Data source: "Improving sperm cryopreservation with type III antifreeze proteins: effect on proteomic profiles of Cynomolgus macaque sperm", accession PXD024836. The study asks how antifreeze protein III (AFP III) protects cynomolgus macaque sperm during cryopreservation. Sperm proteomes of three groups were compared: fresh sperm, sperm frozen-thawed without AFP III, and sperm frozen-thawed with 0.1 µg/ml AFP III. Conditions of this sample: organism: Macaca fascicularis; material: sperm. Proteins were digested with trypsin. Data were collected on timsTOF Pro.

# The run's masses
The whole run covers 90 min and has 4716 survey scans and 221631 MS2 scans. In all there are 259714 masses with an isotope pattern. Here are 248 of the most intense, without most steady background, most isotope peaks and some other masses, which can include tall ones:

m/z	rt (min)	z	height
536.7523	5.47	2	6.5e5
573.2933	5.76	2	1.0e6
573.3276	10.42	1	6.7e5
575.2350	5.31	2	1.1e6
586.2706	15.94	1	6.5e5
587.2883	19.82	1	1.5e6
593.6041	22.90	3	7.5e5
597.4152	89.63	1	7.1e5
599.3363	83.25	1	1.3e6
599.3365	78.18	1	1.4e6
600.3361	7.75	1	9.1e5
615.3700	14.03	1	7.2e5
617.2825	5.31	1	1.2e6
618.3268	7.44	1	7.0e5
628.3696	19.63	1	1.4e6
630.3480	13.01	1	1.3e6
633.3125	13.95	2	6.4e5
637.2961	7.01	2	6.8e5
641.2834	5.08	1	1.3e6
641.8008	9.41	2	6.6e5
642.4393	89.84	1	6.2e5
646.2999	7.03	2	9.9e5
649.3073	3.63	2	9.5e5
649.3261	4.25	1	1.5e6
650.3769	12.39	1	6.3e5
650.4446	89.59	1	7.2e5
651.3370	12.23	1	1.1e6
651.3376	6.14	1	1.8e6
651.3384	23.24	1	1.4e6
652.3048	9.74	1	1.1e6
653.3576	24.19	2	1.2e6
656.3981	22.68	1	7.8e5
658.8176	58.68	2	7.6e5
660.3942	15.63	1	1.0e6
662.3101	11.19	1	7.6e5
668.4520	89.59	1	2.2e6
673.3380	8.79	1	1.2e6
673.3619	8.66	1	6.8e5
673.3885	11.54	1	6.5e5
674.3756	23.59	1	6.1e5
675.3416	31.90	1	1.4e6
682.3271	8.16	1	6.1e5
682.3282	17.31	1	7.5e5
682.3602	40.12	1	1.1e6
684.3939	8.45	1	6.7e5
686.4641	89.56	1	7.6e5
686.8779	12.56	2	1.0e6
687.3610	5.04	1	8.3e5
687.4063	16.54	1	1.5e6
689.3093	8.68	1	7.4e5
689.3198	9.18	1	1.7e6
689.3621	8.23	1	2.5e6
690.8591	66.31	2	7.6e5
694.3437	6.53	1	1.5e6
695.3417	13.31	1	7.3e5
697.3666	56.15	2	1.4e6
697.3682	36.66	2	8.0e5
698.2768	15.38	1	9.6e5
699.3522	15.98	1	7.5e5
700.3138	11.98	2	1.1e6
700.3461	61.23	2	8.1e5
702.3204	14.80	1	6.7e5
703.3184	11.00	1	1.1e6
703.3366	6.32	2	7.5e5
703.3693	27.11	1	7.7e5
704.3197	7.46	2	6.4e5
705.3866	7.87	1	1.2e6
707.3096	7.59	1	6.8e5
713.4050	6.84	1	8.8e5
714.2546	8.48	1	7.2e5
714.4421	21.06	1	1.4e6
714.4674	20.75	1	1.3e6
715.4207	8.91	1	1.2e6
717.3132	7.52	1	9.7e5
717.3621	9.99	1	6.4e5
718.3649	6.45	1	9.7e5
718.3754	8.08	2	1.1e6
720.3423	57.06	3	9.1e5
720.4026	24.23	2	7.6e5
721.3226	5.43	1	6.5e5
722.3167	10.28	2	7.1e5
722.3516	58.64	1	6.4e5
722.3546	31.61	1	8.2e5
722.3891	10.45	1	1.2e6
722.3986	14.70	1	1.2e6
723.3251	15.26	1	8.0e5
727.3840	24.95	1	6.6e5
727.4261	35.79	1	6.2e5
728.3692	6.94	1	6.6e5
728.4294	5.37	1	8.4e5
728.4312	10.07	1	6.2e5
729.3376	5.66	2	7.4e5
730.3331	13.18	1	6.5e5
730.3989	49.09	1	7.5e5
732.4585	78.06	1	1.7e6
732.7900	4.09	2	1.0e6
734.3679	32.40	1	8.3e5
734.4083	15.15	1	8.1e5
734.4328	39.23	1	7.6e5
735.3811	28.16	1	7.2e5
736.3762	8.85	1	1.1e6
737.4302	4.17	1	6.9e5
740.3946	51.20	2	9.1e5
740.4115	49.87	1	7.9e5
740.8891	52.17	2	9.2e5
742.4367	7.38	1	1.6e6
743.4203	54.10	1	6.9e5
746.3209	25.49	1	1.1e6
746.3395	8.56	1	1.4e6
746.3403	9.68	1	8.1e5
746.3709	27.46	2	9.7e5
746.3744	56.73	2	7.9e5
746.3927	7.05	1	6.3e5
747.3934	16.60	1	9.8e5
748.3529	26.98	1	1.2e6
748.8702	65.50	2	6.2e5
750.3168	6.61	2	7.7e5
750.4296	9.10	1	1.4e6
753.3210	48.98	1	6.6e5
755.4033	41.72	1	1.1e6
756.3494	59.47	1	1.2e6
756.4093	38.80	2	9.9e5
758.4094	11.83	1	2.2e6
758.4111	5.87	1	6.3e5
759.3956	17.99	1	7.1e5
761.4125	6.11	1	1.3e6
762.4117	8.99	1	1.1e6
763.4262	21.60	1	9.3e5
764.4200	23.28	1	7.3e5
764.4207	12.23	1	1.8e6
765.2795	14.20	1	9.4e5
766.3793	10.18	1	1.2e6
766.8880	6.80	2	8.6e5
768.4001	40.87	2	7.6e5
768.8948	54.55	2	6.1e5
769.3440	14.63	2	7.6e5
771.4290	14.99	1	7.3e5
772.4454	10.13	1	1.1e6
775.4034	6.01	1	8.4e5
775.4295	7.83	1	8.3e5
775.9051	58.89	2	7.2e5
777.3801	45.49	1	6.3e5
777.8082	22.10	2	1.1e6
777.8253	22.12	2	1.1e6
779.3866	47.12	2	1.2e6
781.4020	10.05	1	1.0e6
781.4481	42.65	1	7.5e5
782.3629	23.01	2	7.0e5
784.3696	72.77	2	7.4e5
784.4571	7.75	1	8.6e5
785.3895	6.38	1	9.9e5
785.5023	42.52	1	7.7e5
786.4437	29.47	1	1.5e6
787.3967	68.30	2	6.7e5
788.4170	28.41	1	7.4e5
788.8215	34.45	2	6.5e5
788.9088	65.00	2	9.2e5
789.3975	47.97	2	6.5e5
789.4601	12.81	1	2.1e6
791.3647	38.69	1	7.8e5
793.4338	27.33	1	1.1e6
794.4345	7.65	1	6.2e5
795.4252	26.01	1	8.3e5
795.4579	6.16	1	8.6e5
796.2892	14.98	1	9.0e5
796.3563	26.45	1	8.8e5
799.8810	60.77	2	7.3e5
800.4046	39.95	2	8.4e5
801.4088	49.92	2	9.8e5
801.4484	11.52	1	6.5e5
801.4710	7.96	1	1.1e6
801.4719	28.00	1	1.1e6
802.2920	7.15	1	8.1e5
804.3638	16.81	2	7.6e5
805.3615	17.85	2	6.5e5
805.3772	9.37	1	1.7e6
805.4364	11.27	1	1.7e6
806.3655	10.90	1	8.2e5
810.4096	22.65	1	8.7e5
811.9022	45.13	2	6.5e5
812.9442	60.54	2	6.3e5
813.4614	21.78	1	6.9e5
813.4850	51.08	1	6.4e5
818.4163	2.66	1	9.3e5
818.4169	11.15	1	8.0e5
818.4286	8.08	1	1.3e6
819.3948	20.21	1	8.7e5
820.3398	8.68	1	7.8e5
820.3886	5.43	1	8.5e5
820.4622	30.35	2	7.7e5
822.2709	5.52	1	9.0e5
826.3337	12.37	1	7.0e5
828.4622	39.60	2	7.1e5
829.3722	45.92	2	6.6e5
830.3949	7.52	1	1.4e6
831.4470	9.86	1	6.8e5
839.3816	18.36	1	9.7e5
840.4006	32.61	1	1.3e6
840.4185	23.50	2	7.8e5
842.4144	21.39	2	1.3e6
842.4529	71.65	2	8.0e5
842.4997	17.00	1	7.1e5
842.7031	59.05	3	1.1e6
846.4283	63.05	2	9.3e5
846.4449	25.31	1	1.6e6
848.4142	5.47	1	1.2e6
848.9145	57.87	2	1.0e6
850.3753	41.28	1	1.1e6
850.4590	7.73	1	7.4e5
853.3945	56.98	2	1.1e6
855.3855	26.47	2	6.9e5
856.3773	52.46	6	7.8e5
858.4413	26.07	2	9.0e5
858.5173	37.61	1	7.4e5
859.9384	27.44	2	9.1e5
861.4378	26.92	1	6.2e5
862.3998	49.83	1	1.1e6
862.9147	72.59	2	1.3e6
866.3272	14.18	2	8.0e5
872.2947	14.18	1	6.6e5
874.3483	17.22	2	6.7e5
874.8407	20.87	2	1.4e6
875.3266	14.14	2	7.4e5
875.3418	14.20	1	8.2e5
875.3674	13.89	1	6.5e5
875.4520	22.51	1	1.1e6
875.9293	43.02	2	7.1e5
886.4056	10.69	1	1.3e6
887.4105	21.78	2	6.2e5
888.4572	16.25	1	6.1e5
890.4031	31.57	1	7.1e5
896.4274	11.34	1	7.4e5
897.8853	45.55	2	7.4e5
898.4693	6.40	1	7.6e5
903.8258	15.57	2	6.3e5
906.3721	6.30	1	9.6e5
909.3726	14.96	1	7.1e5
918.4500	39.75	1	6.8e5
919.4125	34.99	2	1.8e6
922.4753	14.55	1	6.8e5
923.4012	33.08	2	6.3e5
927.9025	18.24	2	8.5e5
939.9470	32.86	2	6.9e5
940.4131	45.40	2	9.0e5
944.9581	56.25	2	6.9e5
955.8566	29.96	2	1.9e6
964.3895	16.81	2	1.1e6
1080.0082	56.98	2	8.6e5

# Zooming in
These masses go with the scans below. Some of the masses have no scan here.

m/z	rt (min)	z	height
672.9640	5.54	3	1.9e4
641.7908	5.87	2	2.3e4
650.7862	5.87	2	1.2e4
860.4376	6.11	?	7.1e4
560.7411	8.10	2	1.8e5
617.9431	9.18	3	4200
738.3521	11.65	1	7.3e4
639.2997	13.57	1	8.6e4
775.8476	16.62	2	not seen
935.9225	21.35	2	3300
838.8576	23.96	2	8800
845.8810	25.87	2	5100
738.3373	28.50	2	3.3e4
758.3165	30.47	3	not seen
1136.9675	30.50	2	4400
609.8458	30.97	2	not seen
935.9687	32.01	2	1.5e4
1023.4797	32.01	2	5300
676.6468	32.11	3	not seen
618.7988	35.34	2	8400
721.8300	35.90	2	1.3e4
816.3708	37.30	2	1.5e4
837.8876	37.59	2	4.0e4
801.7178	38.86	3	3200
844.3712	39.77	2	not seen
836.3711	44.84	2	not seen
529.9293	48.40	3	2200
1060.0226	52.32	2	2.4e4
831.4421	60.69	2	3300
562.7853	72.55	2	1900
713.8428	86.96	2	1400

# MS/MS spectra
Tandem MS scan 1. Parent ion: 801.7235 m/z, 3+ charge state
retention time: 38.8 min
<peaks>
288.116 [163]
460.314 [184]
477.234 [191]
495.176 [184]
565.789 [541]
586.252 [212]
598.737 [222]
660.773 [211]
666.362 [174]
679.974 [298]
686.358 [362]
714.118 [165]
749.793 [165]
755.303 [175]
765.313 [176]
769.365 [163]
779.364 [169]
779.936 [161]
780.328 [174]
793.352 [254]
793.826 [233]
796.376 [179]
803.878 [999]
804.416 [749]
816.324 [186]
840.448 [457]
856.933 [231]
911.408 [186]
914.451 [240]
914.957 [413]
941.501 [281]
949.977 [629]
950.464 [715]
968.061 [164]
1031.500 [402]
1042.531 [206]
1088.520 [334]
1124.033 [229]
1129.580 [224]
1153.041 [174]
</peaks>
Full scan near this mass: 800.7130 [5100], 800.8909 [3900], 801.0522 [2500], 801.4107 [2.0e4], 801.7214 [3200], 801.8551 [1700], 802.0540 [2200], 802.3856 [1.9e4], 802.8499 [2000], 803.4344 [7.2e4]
Fragment assignments: 460.314 y(4) | 840.448 y(8) | 941.501 y(9) | 1042.531 y(10) | 1129.580 y(11) | 856.933 y(17)^2+ | 914.451 y(18)^2+ | 949.977 y(19)^2+ | 1031.500 y(20)^2+ | 1088.520 y(22)^2+ | 1124.033 y(23)^2+ | 914.957 y(18)^2+ M+1
Top hit: VGAGGYADNDIGAISTTGHGESILK
Match confidence: 90%

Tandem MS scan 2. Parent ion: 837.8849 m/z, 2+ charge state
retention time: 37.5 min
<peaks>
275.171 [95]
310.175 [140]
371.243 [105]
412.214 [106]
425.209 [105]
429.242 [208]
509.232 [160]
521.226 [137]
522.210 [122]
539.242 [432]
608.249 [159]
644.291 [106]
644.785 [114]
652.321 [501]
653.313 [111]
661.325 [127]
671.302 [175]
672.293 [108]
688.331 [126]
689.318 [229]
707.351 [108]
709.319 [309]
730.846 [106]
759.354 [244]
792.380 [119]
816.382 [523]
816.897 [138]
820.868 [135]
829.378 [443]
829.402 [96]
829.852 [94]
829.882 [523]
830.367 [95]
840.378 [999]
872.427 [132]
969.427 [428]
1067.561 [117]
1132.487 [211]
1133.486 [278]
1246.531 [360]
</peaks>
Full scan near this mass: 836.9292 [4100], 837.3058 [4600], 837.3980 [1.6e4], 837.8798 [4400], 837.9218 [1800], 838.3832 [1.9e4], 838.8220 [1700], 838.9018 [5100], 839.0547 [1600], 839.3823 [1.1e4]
Fragment assignments: 310.175 y(2) | 539.242 y(4) | 652.321 y(5) | 840.378 y(7) | 969.427 y(8) | 1132.487 y(9) | 1246.531 y(10) | 709.319 y(11)^2+ | 429.242 b(4) | 521.226 y(4)-H2O | 522.210 y(4)-NH3 | 412.214 b(4)-NH3 | 688.331 b(6)-H2O | 689.318 b(6)-NH3 | 829.378 p-NH3^2+ | 829.882 p-NH3^2+ M+1 | 1133.486 y(9) M+1
Top hit: ASVK(carb)NYEGMIDNYK
Match confidence: 90%

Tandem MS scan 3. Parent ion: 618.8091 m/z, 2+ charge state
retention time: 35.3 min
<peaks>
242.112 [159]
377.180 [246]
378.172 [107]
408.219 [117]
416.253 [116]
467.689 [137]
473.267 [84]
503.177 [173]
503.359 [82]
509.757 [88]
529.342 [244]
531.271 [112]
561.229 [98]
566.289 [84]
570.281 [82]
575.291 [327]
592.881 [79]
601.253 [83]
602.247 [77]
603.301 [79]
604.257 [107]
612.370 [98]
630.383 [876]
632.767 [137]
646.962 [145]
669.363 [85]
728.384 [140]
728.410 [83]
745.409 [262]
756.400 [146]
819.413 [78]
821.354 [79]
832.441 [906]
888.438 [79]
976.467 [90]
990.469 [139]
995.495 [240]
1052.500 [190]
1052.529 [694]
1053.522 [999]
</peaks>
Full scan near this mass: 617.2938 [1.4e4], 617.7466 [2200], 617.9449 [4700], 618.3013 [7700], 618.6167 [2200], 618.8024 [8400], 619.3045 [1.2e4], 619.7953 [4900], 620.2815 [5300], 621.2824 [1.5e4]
Fragment assignments: 416.253 y(3) | 529.342 y(4) | 630.383 y(5) | 745.409 y(6) | 832.441 y(7) | 995.495 y(8) | 1052.529 y(9) | 575.291 y(10)^2+ | 242.112 b(3) | 821.354 b(8) | 612.370 y(5)-H2O | 728.384 y(6)-NH3 | 408.219 y(7)-NH3^2+ | 566.289 y(10)-H2O^2+
Top hit: SPGYSDTLLQR
Match confidence: 99%

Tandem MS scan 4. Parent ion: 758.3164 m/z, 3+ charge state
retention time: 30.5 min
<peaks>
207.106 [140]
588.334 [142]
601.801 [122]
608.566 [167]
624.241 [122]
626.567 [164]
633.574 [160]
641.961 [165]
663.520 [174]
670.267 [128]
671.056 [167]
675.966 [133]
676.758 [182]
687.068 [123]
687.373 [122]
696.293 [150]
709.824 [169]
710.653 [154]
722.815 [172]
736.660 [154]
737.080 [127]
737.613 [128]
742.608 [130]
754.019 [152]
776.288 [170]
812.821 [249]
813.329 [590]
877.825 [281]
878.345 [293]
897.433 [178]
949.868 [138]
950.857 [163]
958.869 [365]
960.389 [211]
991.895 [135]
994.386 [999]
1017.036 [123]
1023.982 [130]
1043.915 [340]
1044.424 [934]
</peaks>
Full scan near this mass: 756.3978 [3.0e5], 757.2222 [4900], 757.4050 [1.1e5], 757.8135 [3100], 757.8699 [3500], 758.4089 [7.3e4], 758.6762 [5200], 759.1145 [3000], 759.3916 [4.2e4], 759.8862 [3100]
Fragment assignments: 676.758 y(9)^2+ | 812.821 y(12)^2+ | 958.869 y(14)^2+ | 994.386 y(15)^2+ | 1043.915 y(16)^2+ | 949.868 y(14)-H2O^2+
Top hit: SVVAYEGQSWHDYC(cam)FHC(cam)K
Match confidence: 85%
Other possibilities: other, 15%

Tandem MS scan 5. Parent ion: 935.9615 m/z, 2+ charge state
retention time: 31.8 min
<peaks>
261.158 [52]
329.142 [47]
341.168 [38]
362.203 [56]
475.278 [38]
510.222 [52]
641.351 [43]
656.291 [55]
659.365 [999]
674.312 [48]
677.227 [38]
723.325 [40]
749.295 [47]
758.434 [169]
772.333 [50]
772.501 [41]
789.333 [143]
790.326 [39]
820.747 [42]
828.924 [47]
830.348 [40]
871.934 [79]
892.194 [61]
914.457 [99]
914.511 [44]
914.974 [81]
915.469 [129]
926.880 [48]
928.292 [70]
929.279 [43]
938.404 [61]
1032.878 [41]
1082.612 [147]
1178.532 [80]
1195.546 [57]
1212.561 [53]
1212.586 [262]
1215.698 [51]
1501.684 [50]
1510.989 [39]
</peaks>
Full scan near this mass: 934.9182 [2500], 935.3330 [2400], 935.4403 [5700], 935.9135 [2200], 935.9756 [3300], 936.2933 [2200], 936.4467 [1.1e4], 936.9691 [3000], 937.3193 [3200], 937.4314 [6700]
Fragment assignments: 261.158 y(2) | 362.203 y(3) | 475.278 y(4) | 659.365 y(6) | 758.434 y(7) | 1082.612 y(10) | 871.934 y(16)^2+ | 674.312 b(7) | 789.333 b(8) | 1212.586 b(12) | 641.351 y(6)-H2O | 656.291 b(7)-H2O | 1195.546 b(12)-NH3
Top hit: GASGTK(carb)EDPNLVPSITNK
Match confidence: 25%
Other possibilities: (carb)-GASGTKEDPNLVPSITNK, 10%; other, 65%
The doubt is over which residue is modified.

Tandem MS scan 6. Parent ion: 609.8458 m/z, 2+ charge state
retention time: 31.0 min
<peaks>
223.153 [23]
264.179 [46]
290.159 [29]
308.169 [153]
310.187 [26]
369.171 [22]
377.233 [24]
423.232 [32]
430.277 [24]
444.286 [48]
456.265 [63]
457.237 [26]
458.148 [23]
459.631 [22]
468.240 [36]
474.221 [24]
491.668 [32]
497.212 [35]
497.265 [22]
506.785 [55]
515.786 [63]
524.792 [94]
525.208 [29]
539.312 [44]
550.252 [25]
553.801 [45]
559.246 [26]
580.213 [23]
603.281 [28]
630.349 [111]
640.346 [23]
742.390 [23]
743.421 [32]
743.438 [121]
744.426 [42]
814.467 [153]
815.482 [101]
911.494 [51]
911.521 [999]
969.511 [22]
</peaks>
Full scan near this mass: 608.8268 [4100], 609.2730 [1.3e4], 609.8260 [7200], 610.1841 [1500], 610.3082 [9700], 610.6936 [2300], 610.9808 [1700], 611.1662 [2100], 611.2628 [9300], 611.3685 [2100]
Fragment assignments: 444.286 y(4) | 630.349 y(6) | 743.438 y(7) | 814.467 y(8) | 911.521 y(9) | 456.265 y(9)^2+ | 524.792 y(10)^2+ | 308.169 b(3) | 515.786 y(10)-H2O^2+ | 290.159 b(3)-H2O | 468.240 internal PALAD
Top hit: LGHPALADVLGR
Match confidence: 99%

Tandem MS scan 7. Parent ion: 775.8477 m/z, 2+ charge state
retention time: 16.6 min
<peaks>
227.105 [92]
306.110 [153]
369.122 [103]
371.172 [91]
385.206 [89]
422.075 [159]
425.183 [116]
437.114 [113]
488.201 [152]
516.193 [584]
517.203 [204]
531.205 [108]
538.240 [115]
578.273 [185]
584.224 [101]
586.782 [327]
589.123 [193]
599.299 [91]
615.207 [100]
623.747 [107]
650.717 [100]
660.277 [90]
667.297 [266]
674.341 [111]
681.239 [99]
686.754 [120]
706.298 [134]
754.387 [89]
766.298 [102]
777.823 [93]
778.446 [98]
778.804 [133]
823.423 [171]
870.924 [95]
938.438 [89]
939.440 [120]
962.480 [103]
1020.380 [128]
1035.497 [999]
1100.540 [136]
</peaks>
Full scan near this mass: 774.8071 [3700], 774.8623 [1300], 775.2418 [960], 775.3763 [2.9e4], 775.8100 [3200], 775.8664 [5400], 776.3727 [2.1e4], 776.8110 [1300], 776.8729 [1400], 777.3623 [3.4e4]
Fragment assignments: 823.423 y(7) | 1035.497 y(9) | 586.782 y(10)^2+ | 516.193 b(4) | 578.273 y(10)-NH3^2+ | 385.206 internal VEGV
Top hit: FAC(cam)HPDTVEGVYR
Match confidence: 50%
Other possibilities: other, 50%

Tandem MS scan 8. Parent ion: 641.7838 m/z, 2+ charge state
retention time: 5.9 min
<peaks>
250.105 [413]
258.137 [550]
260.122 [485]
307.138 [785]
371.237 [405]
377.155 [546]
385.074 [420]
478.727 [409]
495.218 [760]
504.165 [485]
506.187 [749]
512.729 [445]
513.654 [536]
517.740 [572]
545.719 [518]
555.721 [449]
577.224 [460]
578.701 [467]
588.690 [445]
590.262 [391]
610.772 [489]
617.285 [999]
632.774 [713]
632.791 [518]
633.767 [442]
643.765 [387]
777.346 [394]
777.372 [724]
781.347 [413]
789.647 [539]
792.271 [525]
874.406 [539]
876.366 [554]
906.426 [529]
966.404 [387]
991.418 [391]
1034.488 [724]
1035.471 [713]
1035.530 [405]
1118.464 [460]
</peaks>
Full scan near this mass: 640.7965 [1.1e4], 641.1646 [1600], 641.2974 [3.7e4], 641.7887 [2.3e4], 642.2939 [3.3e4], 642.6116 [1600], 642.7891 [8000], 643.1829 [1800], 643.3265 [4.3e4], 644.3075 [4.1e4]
Fragment assignments: no assignments
Top hit: unknown

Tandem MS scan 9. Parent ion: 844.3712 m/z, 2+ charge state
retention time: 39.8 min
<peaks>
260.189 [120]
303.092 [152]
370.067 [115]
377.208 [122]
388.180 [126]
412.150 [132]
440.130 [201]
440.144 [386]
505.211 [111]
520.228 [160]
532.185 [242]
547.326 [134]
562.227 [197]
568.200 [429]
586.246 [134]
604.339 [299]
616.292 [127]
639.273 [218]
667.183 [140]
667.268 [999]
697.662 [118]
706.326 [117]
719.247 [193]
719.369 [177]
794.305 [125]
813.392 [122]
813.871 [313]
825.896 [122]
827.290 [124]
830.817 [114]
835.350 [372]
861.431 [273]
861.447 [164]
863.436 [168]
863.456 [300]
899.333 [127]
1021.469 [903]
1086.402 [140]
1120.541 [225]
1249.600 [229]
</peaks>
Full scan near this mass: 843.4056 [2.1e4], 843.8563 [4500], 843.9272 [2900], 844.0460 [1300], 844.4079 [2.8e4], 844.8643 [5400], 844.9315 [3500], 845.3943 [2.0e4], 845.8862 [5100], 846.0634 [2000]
Fragment assignments: 260.189 y(2) | 604.339 y(5) | 719.369 y(6) | 861.447 y(8) | 1021.469 y(9) | 1120.541 y(10) | 706.326 y(12)^2+ | 440.144 b(3) | 568.200 b(4) | 667.268 b(5) | 827.290 b(6) | 616.292 y(11)-NH3^2+ | 412.150 a(3) | 639.273 a(5) | 835.350 p-H2O^2+
Top hit: M(ox)EYQVC(cam)AADMNVLK
Match confidence: 99%

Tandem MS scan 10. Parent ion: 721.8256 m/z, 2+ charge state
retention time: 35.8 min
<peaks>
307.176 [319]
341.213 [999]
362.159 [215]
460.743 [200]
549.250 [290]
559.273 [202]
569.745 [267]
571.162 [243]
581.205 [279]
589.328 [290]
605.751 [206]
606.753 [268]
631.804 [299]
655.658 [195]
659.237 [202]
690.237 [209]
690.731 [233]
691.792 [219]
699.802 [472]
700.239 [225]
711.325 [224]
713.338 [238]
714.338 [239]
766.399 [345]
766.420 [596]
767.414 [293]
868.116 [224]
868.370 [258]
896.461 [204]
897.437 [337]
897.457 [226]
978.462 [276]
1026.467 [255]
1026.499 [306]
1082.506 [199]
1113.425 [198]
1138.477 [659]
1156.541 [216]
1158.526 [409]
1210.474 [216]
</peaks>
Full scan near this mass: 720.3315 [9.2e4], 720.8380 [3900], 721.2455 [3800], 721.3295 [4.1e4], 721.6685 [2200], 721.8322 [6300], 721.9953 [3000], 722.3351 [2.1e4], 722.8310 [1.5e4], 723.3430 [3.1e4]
Fragment assignments: 341.213 y(3) | 766.399 y(7) | 897.457 y(8) | 1026.499 y(9)
Top hit: DAVMEMN(-nh3)SIQPPK
Match confidence: 25%
Other possibilities: DAVMEMNSIQ(-nh3)PPK, 15%; other, 60%
The doubt is over which residue is modified.

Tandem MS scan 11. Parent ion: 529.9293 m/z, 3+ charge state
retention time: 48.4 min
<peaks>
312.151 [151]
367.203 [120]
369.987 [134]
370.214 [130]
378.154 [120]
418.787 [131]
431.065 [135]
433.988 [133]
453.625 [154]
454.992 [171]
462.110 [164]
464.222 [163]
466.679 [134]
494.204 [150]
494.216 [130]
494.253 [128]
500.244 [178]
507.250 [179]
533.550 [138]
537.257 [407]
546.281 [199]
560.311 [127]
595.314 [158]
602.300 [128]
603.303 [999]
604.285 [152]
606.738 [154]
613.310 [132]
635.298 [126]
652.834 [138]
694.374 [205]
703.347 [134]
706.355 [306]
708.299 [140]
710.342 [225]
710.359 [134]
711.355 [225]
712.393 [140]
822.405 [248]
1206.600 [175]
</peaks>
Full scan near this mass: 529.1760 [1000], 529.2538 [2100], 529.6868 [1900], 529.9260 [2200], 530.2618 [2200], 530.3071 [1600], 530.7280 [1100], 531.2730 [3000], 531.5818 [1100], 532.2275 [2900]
Fragment assignments: 500.244 y(4) | 712.393 y(6) | 603.303 y(10)^2+ | 652.834 y(11)^2+ | 710.359 y(12)^2+ | 602.300 b(11)^2+ | 367.203 y(3)-H2O | 595.314 y(5)-H2O | 694.374 y(6)-H2O | 312.151 internal PDV | 494.216 internal PQMH
Top hit: APDVPQMHVIDHTK
Match confidence: 90%

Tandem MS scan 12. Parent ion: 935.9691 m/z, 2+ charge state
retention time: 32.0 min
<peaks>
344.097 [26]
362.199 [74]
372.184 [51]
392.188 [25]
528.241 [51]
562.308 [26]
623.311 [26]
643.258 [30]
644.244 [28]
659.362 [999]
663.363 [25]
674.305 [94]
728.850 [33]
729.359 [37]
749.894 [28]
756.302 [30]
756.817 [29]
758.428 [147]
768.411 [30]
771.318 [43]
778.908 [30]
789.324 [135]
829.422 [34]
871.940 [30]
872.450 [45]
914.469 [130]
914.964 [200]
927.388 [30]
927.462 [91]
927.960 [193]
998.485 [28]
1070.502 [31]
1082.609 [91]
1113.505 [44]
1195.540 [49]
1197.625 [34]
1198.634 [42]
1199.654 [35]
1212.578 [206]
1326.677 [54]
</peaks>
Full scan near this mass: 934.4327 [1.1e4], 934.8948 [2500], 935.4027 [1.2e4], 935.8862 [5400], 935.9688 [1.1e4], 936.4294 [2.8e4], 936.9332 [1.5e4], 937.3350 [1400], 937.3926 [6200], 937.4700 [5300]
Fragment assignments: 362.199 y(3) | 562.308 y(5) | 659.362 y(6) | 758.428 y(7) | 1082.609 y(10) | 1197.625 y(11) | 1326.677 y(12) | 871.940 y(16)^2+ | 674.305 b(7) | 789.324 b(8) | 1113.505 b(11) | 1212.578 b(12) | 528.241 b(6)-NH3 | 771.318 b(8)-H2O | 1195.540 b(12)-NH3 | 927.462 p-NH3^2+ | 927.960 p-NH3^2+ M+1 | 1198.634 y(11) M+1
Top hit: GASGTK(carb)EDPNLVPSITNK
Match confidence: 35%
Other possibilities: other, 65%

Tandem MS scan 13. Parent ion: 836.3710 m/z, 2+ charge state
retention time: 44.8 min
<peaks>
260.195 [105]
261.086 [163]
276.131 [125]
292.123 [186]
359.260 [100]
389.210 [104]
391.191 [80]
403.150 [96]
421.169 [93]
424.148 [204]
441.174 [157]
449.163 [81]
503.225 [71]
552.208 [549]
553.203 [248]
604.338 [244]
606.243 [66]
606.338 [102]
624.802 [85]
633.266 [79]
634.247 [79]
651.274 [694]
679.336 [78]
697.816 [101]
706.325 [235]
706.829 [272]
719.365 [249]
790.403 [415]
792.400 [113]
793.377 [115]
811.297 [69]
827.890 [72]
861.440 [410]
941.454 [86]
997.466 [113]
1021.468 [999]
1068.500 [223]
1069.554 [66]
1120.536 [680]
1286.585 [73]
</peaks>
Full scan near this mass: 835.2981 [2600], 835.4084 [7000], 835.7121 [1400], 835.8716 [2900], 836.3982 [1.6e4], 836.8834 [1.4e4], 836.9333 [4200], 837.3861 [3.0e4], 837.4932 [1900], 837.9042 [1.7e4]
Against scan 9, the neutral mass is about 16.00 Da lighter. Recurring here: scan 9's y(2), y(5), y(6), y(8), y(9), y(10) and y(12)^2+. Shifted by that mass: that scan's b(3) to 424.148, b(4) to 552.208, b(5) to 651.274, b(6) to 811.297.
Fragment assignments: 260.195 y(2) | 359.260 y(3) | 604.338 y(5) | 719.365 y(6) | 790.403 y(7) | 861.440 y(8) | 1021.468 y(9) | 1120.536 y(10) | 624.802 y(11)^2+ | 706.325 y(12)^2+ | 261.086 b(2) | 424.148 b(3) | 552.208 b(4) | 651.274 b(5) | 811.297 b(6) | 697.816 y(12)-NH3^2+ | 633.266 b(5)-H2O | 634.247 b(5)-NH3 | 292.123 internal YQ | 391.191 internal YQV | 421.169 internal EYQ | 706.829 y(12)^2+ M+1
Top hit: MEYQVC(cam)AADMNVLK
Match confidence: 99%

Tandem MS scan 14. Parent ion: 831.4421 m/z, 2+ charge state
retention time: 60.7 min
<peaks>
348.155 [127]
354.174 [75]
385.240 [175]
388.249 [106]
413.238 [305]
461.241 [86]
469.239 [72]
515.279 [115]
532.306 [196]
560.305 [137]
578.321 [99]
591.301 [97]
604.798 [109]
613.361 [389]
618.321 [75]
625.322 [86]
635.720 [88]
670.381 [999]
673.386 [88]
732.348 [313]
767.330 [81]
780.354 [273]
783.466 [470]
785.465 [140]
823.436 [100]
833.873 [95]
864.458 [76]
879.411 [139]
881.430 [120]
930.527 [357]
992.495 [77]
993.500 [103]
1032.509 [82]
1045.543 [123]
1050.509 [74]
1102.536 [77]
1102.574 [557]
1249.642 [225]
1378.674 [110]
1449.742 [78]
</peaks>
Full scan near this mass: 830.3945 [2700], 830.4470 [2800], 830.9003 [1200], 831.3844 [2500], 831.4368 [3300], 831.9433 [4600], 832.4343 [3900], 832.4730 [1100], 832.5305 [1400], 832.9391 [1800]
Fragment assignments: 388.249 y(3) | 613.361 y(5) | 670.381 y(6) | 783.466 y(7) | 930.527 y(8) | 1045.543 y(9) | 1102.574 y(10) | 1249.642 y(11) | 625.322 y(11)^2+ | 1378.674 y(12) | 1449.742 y(13) | 413.238 b(4) | 560.305 b(5) | 732.348 b(7) | 879.411 b(8) | 992.495 b(9) | 385.240 a(4) | 532.306 a(5) | 354.174 internal PQQ
Top hit: VIAEFGDFLGPQQIK
Match confidence: 99%

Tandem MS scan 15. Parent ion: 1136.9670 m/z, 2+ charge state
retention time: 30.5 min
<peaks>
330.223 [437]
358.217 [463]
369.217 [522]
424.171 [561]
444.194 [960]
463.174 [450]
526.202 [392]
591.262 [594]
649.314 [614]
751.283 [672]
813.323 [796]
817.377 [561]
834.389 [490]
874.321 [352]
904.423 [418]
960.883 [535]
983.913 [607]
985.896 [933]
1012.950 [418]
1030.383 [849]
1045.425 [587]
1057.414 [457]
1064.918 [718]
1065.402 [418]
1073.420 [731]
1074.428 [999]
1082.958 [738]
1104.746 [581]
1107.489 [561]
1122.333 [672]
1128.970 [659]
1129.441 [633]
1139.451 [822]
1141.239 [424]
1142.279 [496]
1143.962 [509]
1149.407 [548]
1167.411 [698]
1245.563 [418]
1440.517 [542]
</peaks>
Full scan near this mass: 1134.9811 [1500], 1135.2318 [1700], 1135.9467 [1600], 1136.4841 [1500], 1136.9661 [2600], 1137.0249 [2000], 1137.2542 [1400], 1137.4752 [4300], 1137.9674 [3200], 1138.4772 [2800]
Fragment assignments: 444.194 y(3) | 591.262 y(4) | 751.283 y(5) | 649.314 b(6) | 834.389 b(8) | 1107.489 b(10) | 983.913 b(16)^2+ | 1149.407 y(8)-NH3 | 985.896 y(15)-NH3^2+ | 817.377 b(8)-NH3
Top hit: SVVAYEGQSWHDYC(cam)FHC(cam)K
Match confidence: 45%
Other possibilities: other, 55%

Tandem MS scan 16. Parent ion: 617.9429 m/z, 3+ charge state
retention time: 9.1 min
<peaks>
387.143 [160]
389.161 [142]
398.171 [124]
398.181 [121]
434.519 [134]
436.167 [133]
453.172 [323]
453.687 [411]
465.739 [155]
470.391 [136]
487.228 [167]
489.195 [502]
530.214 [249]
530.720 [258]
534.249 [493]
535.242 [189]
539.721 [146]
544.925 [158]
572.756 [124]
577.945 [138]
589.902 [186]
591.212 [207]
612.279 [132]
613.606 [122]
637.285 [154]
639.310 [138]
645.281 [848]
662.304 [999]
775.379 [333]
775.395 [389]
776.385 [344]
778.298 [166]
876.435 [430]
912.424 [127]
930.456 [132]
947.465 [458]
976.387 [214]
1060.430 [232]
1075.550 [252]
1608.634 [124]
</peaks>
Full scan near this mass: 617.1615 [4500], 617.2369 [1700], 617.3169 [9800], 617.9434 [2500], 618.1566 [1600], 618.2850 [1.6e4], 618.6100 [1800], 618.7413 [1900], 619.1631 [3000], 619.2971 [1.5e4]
Fragment assignments: 534.249 y(5) | 662.304 y(6) | 775.395 y(7) | 876.435 y(8) | 947.465 y(9) | 1075.550 y(10) | 591.212 b(5) | 389.161 b(6)^2+ | 976.387 b(8) | 645.281 y(6)-NH3 | 930.456 y(9)-NH3 | 465.739 y(9)-NH3^2+ | 1060.430 b(9)-NH3 | 530.214 b(9)-H2O^2+ | 530.720 b(9)-NH3^2+ | 612.279 p-NH3^3+ | 487.228 internal WQAT
Top hit: SDHHNWQATLQNESGK
Match confidence: 90%

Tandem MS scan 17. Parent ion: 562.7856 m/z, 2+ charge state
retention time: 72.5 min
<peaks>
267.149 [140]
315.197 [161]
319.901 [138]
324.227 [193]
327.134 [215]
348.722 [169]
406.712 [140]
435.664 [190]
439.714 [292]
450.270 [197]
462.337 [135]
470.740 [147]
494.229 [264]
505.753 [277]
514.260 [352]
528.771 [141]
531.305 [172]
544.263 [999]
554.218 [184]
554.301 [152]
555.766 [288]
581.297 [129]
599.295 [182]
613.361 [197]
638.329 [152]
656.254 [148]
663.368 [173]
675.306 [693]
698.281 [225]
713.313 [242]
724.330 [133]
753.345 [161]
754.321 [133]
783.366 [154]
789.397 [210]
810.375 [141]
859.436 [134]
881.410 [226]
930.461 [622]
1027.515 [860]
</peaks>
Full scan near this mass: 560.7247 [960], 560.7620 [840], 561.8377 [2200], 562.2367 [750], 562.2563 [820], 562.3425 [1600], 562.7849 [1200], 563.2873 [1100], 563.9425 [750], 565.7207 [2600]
Fragment assignments: 315.197 y(3) | 544.263 y(6) | 675.306 y(7) | 859.436 y(9) | 930.461 y(10) | 1027.515 y(11) | 514.260 y(11)^2+ | 450.270 b(5) | 581.297 b(6) | 638.329 b(7) | 753.345 b(8) | 810.375 b(9) | 505.753 y(11)-NH3^2+
Top hit: PPAAIMGDGPAK
Match confidence: 99%

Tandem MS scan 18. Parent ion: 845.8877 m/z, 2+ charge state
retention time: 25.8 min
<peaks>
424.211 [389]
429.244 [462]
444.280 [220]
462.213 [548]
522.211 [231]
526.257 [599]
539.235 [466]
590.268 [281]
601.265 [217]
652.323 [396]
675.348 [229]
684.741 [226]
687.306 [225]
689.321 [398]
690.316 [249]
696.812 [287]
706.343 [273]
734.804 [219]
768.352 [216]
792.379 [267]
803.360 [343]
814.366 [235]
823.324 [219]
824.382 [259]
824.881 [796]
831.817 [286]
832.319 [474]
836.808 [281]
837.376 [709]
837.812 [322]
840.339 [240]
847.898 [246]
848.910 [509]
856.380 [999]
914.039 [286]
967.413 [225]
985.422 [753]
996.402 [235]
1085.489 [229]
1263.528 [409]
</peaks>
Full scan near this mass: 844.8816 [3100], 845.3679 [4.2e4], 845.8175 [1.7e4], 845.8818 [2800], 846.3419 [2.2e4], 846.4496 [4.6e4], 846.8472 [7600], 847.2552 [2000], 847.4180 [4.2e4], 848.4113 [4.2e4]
Fragment assignments: 424.211 y(3) | 539.235 y(4) | 652.323 y(5) | 856.380 y(7) | 985.422 y(8) | 429.244 b(4) | 706.343 b(6) | 522.211 y(4)-NH3 | 792.379 y(7)-CH4SO | 967.413 y(8)-H2O | 526.257 b(5)-NH3 | 689.321 b(6)-NH3 | 837.376 p-NH3^2+
Top hit: ASVK(carb)NYEGM(ox)IDNYK
Match confidence: 40%
Other possibilities: other, 60%

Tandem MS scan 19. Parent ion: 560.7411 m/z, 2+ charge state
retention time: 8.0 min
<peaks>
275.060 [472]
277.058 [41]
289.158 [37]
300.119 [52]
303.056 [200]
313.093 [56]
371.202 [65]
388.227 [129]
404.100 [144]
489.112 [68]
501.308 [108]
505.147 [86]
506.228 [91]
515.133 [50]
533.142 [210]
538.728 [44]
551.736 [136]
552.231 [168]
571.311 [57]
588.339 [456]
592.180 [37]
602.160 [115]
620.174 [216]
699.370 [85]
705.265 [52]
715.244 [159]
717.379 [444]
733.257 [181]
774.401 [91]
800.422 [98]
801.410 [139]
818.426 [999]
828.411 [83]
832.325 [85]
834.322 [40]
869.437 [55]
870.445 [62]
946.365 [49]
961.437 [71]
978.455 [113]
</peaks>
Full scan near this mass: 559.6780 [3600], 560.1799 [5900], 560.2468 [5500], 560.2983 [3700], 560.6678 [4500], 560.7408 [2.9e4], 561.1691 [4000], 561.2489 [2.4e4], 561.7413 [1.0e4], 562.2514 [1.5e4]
Fragment assignments: 289.158 y(2) | 388.227 y(3) | 501.308 y(4) | 588.339 y(5) | 717.379 y(6) | 800.422 y(7) | 404.100 b(3) | 533.142 b(4) | 620.174 b(5) | 733.257 b(6) | 832.325 b(7) | 946.365 b(8) | 371.202 y(3)-NH3 | 571.311 y(5)-NH3 | 699.370 y(6)-H2O | 303.056 b(2)-H2O | 515.133 b(4)-H2O | 602.160 b(5)-H2O | 715.244 b(6)-H2O | 505.147 a(4) | 592.180 a(5) | 705.265 a(6) | 551.736 p-H2O^2+ | 552.231 p-NH3^2+
Top hit: C(cam)C(cam)T(-h2o)ESLVNR
Match confidence: 90%

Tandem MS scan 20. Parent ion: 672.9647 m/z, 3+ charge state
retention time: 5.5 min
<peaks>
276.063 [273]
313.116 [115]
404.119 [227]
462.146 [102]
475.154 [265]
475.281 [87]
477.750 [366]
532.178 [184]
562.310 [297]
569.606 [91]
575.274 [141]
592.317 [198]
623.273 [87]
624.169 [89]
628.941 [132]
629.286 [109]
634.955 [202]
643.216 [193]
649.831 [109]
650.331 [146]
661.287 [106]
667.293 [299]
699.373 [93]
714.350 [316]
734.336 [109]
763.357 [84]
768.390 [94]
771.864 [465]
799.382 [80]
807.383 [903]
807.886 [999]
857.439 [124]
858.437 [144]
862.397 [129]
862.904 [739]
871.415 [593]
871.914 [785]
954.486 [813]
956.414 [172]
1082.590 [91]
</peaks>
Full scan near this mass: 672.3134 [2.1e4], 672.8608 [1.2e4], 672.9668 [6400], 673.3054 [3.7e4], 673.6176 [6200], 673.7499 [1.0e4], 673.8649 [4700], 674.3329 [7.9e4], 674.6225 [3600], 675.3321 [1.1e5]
Fragment assignments: 475.281 y(4) | 562.310 y(5) | 699.373 y(6) | 857.439 y(8) | 954.486 y(9) | 477.750 y(9)^2+ | 1082.590 y(10) | 592.317 y(11)^2+ | 649.831 y(12)^2+ | 714.350 y(13)^2+ | 771.864 y(14)^2+ | 807.383 y(15)^2+ | 871.415 y(16)^2+ | 276.063 b(2) | 404.119 b(3) | 475.154 b(4) | 768.390 y(7)-H2O | 763.357 y(14)-NH3^2+ | 862.397 y(16)-H2O^2+ | 862.904 y(16)-NH3^2+ | 667.293 p-NH3^3+ | 650.331 y(12)^2+ M+1 | 807.886 y(15)^2+ M+1 | 871.914 y(16)^2+ M+1
Top hit: DC(cam)QADEDTKPASHSLSQK
Match confidence: 99%

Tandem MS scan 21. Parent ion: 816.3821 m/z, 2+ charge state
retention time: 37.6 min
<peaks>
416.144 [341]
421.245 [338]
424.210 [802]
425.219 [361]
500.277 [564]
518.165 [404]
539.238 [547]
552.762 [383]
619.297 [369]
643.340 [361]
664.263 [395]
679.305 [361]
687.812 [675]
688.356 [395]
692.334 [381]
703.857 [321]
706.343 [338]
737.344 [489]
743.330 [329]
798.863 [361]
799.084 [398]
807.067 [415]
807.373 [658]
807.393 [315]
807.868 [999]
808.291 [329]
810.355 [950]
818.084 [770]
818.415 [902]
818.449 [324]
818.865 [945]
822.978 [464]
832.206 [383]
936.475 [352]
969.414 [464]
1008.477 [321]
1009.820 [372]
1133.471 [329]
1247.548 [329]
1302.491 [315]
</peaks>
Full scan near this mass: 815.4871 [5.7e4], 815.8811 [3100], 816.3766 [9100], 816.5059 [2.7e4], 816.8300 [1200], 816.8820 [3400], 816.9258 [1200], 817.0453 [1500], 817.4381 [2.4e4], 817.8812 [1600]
Relative to scan 2, this peptide measures about 43.01 Da lighter. Recurring here: scan 2's y(4) and y(8). Moved by the same mass, divided by the ion's charge: scan 2's y(11)^2+ to 687.812.
Fragment assignments: 424.210 y(3) | 539.238 y(4) | 969.414 y(8) | 687.812 y(11)^2+ | 737.344 y(12)^2+ | 500.277 b(5) | 743.330 b(13)^2+ | 679.305 y(11)-NH3^2+ | 807.373 p-H2O^2+ | 807.868 p-NH3^2+
Top hit: ASVKNYEGMIDNYK
Match confidence: 90%

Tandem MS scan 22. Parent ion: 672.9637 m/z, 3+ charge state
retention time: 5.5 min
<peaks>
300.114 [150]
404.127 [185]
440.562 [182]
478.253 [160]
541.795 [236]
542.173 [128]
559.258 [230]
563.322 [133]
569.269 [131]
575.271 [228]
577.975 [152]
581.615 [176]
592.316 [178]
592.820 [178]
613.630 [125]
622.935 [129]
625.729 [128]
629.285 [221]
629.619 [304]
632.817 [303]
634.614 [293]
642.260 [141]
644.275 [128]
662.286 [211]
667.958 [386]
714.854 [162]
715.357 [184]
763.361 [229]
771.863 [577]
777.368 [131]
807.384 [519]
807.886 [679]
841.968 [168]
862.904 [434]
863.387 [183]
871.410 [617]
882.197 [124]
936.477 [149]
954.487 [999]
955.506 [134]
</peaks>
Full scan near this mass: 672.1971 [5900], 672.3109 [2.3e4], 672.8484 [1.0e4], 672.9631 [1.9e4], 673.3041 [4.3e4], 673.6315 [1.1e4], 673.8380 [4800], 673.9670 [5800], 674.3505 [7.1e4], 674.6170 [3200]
Same precursor as scan 20 and at about the same time. The peaks in common include scan 20's y(9), y(11)^2+, y(14)^2+, y(15)^2+ and y(16)^2+.
Fragment assignments: 954.487 y(9) | 541.795 y(10)^2+ | 592.316 y(11)^2+ | 771.863 y(14)^2+ | 807.384 y(15)^2+ | 871.410 y(16)^2+ | 634.614 y(17)^3+ | 936.477 y(9)-H2O | 862.904 y(16)-NH3^2+ | 592.820 y(11)^2+ M+1 | 807.886 y(15)^2+ M+1
Top hit: DC(cam)QADEDTKPASHSLSQK
Match confidence: 90%

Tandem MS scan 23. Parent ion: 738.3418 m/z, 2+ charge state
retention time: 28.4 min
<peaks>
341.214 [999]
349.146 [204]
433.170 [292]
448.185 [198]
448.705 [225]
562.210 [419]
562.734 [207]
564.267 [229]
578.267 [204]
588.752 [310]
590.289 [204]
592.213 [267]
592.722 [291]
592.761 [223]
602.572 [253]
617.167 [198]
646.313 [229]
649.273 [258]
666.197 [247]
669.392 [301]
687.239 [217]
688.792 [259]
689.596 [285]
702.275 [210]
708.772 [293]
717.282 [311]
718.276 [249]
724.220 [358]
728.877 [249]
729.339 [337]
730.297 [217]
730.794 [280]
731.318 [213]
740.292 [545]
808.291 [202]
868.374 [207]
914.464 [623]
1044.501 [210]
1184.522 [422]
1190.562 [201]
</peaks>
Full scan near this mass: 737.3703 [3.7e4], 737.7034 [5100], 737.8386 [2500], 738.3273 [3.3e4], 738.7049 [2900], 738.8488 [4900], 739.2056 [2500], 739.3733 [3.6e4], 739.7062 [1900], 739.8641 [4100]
Fragment assignments: 341.214 y(3) | 669.392 y(6) | 914.464 y(8) | 433.170 b(4) | 562.210 b(5) | 729.339 p-H2O^2+
Top hit: DAVM(ox)EMNSIQPPK
Match confidence: 90%

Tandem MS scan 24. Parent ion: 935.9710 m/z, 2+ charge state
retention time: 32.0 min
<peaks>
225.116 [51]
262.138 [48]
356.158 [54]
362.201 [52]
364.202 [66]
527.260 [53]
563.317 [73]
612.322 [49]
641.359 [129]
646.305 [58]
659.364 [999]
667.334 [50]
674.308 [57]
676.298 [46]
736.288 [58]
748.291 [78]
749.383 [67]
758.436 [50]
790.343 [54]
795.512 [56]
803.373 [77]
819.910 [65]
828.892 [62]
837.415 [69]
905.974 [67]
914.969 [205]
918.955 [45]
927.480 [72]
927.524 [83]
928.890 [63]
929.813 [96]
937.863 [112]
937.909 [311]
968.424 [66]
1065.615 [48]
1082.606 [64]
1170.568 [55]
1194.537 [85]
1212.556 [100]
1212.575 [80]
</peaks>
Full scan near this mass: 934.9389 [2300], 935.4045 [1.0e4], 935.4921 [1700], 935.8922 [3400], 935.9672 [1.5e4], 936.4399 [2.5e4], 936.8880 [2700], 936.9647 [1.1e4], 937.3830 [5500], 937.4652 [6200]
Fragment assignments: 362.201 y(3) | 659.364 y(6) | 758.436 y(7) | 1082.606 y(10) | 749.383 y(13)^2+ | 674.308 b(7) | 1212.575 b(12) | 641.359 y(6)-H2O | 819.910 y(15)-NH3^2+ | 356.158 b(5)-H2O | 527.260 b(6)-H2O | 646.305 b(13)-H2O^2+
Top hit: GASGTK(carb)EDPNLVPSITNK
Match confidence: 35%
Other possibilities: other, 65%

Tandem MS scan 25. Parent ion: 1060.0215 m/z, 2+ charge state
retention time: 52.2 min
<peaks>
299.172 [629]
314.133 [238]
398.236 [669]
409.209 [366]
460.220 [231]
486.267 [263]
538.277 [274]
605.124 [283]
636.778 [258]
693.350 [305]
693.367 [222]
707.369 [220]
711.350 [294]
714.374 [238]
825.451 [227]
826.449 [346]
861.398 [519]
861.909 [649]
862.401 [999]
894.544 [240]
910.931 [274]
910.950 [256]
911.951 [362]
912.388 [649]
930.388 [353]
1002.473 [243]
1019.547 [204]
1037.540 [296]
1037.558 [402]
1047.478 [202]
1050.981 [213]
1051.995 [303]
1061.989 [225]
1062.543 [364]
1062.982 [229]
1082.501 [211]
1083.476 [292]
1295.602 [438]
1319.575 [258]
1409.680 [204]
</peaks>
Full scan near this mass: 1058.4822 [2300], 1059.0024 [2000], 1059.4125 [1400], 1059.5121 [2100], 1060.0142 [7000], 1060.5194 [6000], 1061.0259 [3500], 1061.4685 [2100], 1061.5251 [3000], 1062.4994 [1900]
Fragment assignments: 912.388 y(7) | 1082.501 y(9) | 1295.602 y(12) | 910.950 y(17)^2+ | 299.172 b(3) | 398.236 b(4) | 1037.558 b(11) | 693.350 b(7)-H2O | 1019.547 b(11)-H2O | 314.133 internal PSE
Top hit: GLQVPSELGGVGLC(cam)NTQYAR
Match confidence: 90%

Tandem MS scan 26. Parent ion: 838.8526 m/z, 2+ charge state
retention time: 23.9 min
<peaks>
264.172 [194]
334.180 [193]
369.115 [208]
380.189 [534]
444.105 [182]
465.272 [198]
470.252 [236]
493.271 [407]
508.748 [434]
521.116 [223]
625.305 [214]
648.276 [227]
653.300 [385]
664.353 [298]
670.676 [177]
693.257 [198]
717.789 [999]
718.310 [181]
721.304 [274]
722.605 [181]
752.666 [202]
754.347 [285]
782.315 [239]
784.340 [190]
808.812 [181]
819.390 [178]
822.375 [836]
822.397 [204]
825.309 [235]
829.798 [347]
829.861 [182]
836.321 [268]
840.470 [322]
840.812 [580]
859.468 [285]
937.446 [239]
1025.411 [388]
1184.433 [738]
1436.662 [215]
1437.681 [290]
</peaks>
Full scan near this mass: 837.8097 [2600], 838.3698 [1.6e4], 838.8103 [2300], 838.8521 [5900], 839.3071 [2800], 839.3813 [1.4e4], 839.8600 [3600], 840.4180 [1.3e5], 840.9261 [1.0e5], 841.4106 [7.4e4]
Fragment assignments: 721.304 y(5) | 836.321 y(6) | 1184.433 y(9) | 717.789 y(11)^2+ | 782.315 y(12)^2+ | 380.189 b(3) | 493.271 b(4) | 653.300 b(5) | 754.347 b(6) | 625.305 a(5)
Top hit: IEHIC(cam)TSDNWMDR
Match confidence: 99%

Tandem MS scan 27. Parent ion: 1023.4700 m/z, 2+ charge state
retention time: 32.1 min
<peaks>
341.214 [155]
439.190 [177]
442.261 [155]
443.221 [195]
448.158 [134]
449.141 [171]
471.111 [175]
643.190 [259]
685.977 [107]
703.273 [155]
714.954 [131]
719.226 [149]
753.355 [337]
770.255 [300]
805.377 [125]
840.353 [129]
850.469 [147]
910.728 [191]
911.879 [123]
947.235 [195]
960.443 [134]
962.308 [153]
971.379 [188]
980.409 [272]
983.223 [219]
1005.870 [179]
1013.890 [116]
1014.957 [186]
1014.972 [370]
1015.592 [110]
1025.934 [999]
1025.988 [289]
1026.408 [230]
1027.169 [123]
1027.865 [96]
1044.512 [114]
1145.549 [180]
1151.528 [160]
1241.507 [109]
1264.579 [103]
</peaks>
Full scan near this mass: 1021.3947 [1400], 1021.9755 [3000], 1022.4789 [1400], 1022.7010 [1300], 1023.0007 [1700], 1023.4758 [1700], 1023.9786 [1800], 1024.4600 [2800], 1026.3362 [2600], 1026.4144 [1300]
Fragment assignments: 341.214 y(3) | 439.190 b(4) | 753.355 b(6) | 1044.512 b(9) | 1014.972 p-NH3^2+
Top hit: ETAHWKPPPWNDMDPPK
Match confidence: 90%

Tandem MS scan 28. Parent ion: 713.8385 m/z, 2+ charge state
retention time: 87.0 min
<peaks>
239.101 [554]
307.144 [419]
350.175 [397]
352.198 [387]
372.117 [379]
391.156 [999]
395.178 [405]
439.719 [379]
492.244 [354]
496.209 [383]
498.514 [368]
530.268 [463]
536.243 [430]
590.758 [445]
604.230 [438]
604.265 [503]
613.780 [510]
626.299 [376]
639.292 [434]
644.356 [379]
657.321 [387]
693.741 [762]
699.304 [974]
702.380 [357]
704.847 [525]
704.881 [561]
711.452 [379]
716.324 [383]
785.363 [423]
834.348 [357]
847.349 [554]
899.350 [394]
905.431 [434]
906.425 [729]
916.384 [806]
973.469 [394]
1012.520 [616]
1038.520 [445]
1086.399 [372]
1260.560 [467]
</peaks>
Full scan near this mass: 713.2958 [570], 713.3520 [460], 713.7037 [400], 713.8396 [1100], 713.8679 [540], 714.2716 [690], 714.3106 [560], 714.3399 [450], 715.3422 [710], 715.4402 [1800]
Fragment assignments: 391.156 b(3) | 716.324 b(6) | 847.349 b(7) | 699.304 b(6)-NH3 | 916.384 b(8)-H2O | 704.847 p-H2O^2+
Top hit: FNEPLDMSLFTL
Match confidence: 45%
Other possibilities: other, 55%

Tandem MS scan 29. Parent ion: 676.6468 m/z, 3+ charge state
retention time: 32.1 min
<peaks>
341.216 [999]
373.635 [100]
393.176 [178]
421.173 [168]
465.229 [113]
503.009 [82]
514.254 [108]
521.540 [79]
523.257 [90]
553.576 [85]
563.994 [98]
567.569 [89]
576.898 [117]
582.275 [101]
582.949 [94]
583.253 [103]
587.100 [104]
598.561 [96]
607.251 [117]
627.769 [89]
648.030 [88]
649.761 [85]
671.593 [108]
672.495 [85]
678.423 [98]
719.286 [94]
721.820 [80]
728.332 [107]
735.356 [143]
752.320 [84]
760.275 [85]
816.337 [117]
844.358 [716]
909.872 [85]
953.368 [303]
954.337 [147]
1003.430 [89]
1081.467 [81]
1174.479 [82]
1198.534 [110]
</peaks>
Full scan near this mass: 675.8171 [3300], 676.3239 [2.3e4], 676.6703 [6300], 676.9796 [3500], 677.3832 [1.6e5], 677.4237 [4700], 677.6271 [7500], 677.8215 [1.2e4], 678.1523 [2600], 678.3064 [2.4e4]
Fragment assignments: 341.216 y(3) | 816.337 y(7) | 582.275 y(14)^3+ | 421.173 b(4) | 607.251 b(5) | 735.356 b(6) | 465.229 b(8)^2+ | 844.358 b(14)^2+ | 1081.467 y(9)-H2O
Top hit: (pyro)-ETAHWKPPPWNDMDPPK
Match confidence: 30%
Other possibilities: other, 70%

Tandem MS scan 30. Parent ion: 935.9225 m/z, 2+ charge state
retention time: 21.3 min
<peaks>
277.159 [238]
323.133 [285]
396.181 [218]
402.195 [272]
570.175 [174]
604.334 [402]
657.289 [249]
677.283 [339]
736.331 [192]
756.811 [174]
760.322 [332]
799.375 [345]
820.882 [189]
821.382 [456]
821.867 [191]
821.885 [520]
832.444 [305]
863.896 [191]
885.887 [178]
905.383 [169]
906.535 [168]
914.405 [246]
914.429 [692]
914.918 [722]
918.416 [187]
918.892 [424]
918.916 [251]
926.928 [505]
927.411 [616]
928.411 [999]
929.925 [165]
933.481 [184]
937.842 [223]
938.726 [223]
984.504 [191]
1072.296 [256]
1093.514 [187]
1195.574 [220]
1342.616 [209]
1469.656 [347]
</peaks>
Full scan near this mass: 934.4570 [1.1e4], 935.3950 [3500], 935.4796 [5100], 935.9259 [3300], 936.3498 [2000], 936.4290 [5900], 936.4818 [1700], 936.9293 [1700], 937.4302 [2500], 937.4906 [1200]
Fragment assignments: 604.334 y(5) | 832.444 y(7) | 933.481 y(8) | 1093.514 y(9) | 1469.656 y(12) | 820.882 y(13)^2+ | 402.195 b(3) | 677.283 b(5) | 760.322 b(6)-H2O | 926.928 p-H2O^2+ | 927.411 p-NH3^2+
Top hit: TEK(carb)QM(ox)TC(cam)TDINTLTR
Match confidence: 75%
Other possibilities: (carb)-TEKQM(ox)TC(cam)TDINTLTR, 10%
The doubt is over which residue is modified.

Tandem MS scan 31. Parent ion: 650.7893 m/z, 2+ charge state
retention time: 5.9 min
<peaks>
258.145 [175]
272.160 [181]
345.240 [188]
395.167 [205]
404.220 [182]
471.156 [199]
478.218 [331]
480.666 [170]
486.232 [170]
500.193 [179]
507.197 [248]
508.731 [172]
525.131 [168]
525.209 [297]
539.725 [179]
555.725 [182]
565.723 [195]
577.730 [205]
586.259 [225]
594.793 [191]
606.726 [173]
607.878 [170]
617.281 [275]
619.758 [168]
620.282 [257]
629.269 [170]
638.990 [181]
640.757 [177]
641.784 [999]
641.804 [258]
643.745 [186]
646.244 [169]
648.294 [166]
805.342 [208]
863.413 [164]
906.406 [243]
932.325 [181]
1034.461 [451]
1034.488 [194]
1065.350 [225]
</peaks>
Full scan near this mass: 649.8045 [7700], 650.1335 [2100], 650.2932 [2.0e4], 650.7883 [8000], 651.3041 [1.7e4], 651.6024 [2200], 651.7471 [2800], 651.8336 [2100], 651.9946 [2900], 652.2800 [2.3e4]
Fragment assignments: 906.406 y(8) | 1034.488 y(9) | 395.167 b(3) | 258.145 y(2)-H2O | 508.731 y(9)-H2O^2+ | 805.342 b(7)-H2O | 641.784 p-H2O^2+
Top hit: EHQEAVEMAEK
Match confidence: 60%
Other possibilities: other, 40%

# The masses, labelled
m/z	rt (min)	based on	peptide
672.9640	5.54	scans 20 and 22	DC(cam)QADEDTKPASHSLSQK
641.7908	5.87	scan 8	unlabelled
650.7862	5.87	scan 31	EHQEAVEMAEK (uncertain)
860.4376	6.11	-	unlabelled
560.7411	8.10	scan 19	C(cam)C(cam)T(-h2o)ESLVNR
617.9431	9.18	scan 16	SDHHNWQATLQNESGK
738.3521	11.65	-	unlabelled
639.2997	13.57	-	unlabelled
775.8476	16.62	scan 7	FAC(cam)HPDTVEGVYR (uncertain)
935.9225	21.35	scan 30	TEK(carb)QM(ox)TC(cam)TDINTLTR (site uncertain)
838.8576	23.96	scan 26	IEHIC(cam)TSDNWMDR
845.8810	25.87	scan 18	ASVK(carb)NYEGM(ox)IDNYK (only a guess)
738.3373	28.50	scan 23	DAVM(ox)EMNSIQPPK
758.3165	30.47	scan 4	SVVAYEGQSWHDYC(cam)FHC(cam)K
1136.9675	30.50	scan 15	SVVAYEGQSWHDYC(cam)FHC(cam)K (only a guess)
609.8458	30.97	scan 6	LGHPALADVLGR
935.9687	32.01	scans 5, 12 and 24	GASGTK(carb)EDPNLVPSITNK (only a guess)
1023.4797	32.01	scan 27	ETAHWKPPPWNDMDPPK
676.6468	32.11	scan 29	(pyro)-ETAHWKPPPWNDMDPPK (only a guess)
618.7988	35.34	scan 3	SPGYSDTLLQR
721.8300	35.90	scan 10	DAVMEMN(-nh3)SIQPPK (only a guess)
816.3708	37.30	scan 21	ASVKNYEGMIDNYK
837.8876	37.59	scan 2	ASVK(carb)NYEGMIDNYK
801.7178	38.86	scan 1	VGAGGYADNDIGAISTTGHGESILK
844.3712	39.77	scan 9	M(ox)EYQVC(cam)AADMNVLK
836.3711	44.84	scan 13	MEYQVC(cam)AADMNVLK
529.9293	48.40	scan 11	APDVPQMHVIDHTK
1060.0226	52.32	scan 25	GLQVPSELGGVGLC(cam)NTQYAR
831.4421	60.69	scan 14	VIAEFGDFLGPQQIK
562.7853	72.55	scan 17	PPAAIMGDGPAK
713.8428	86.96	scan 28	FNEPLDMSLFTL (only a guess)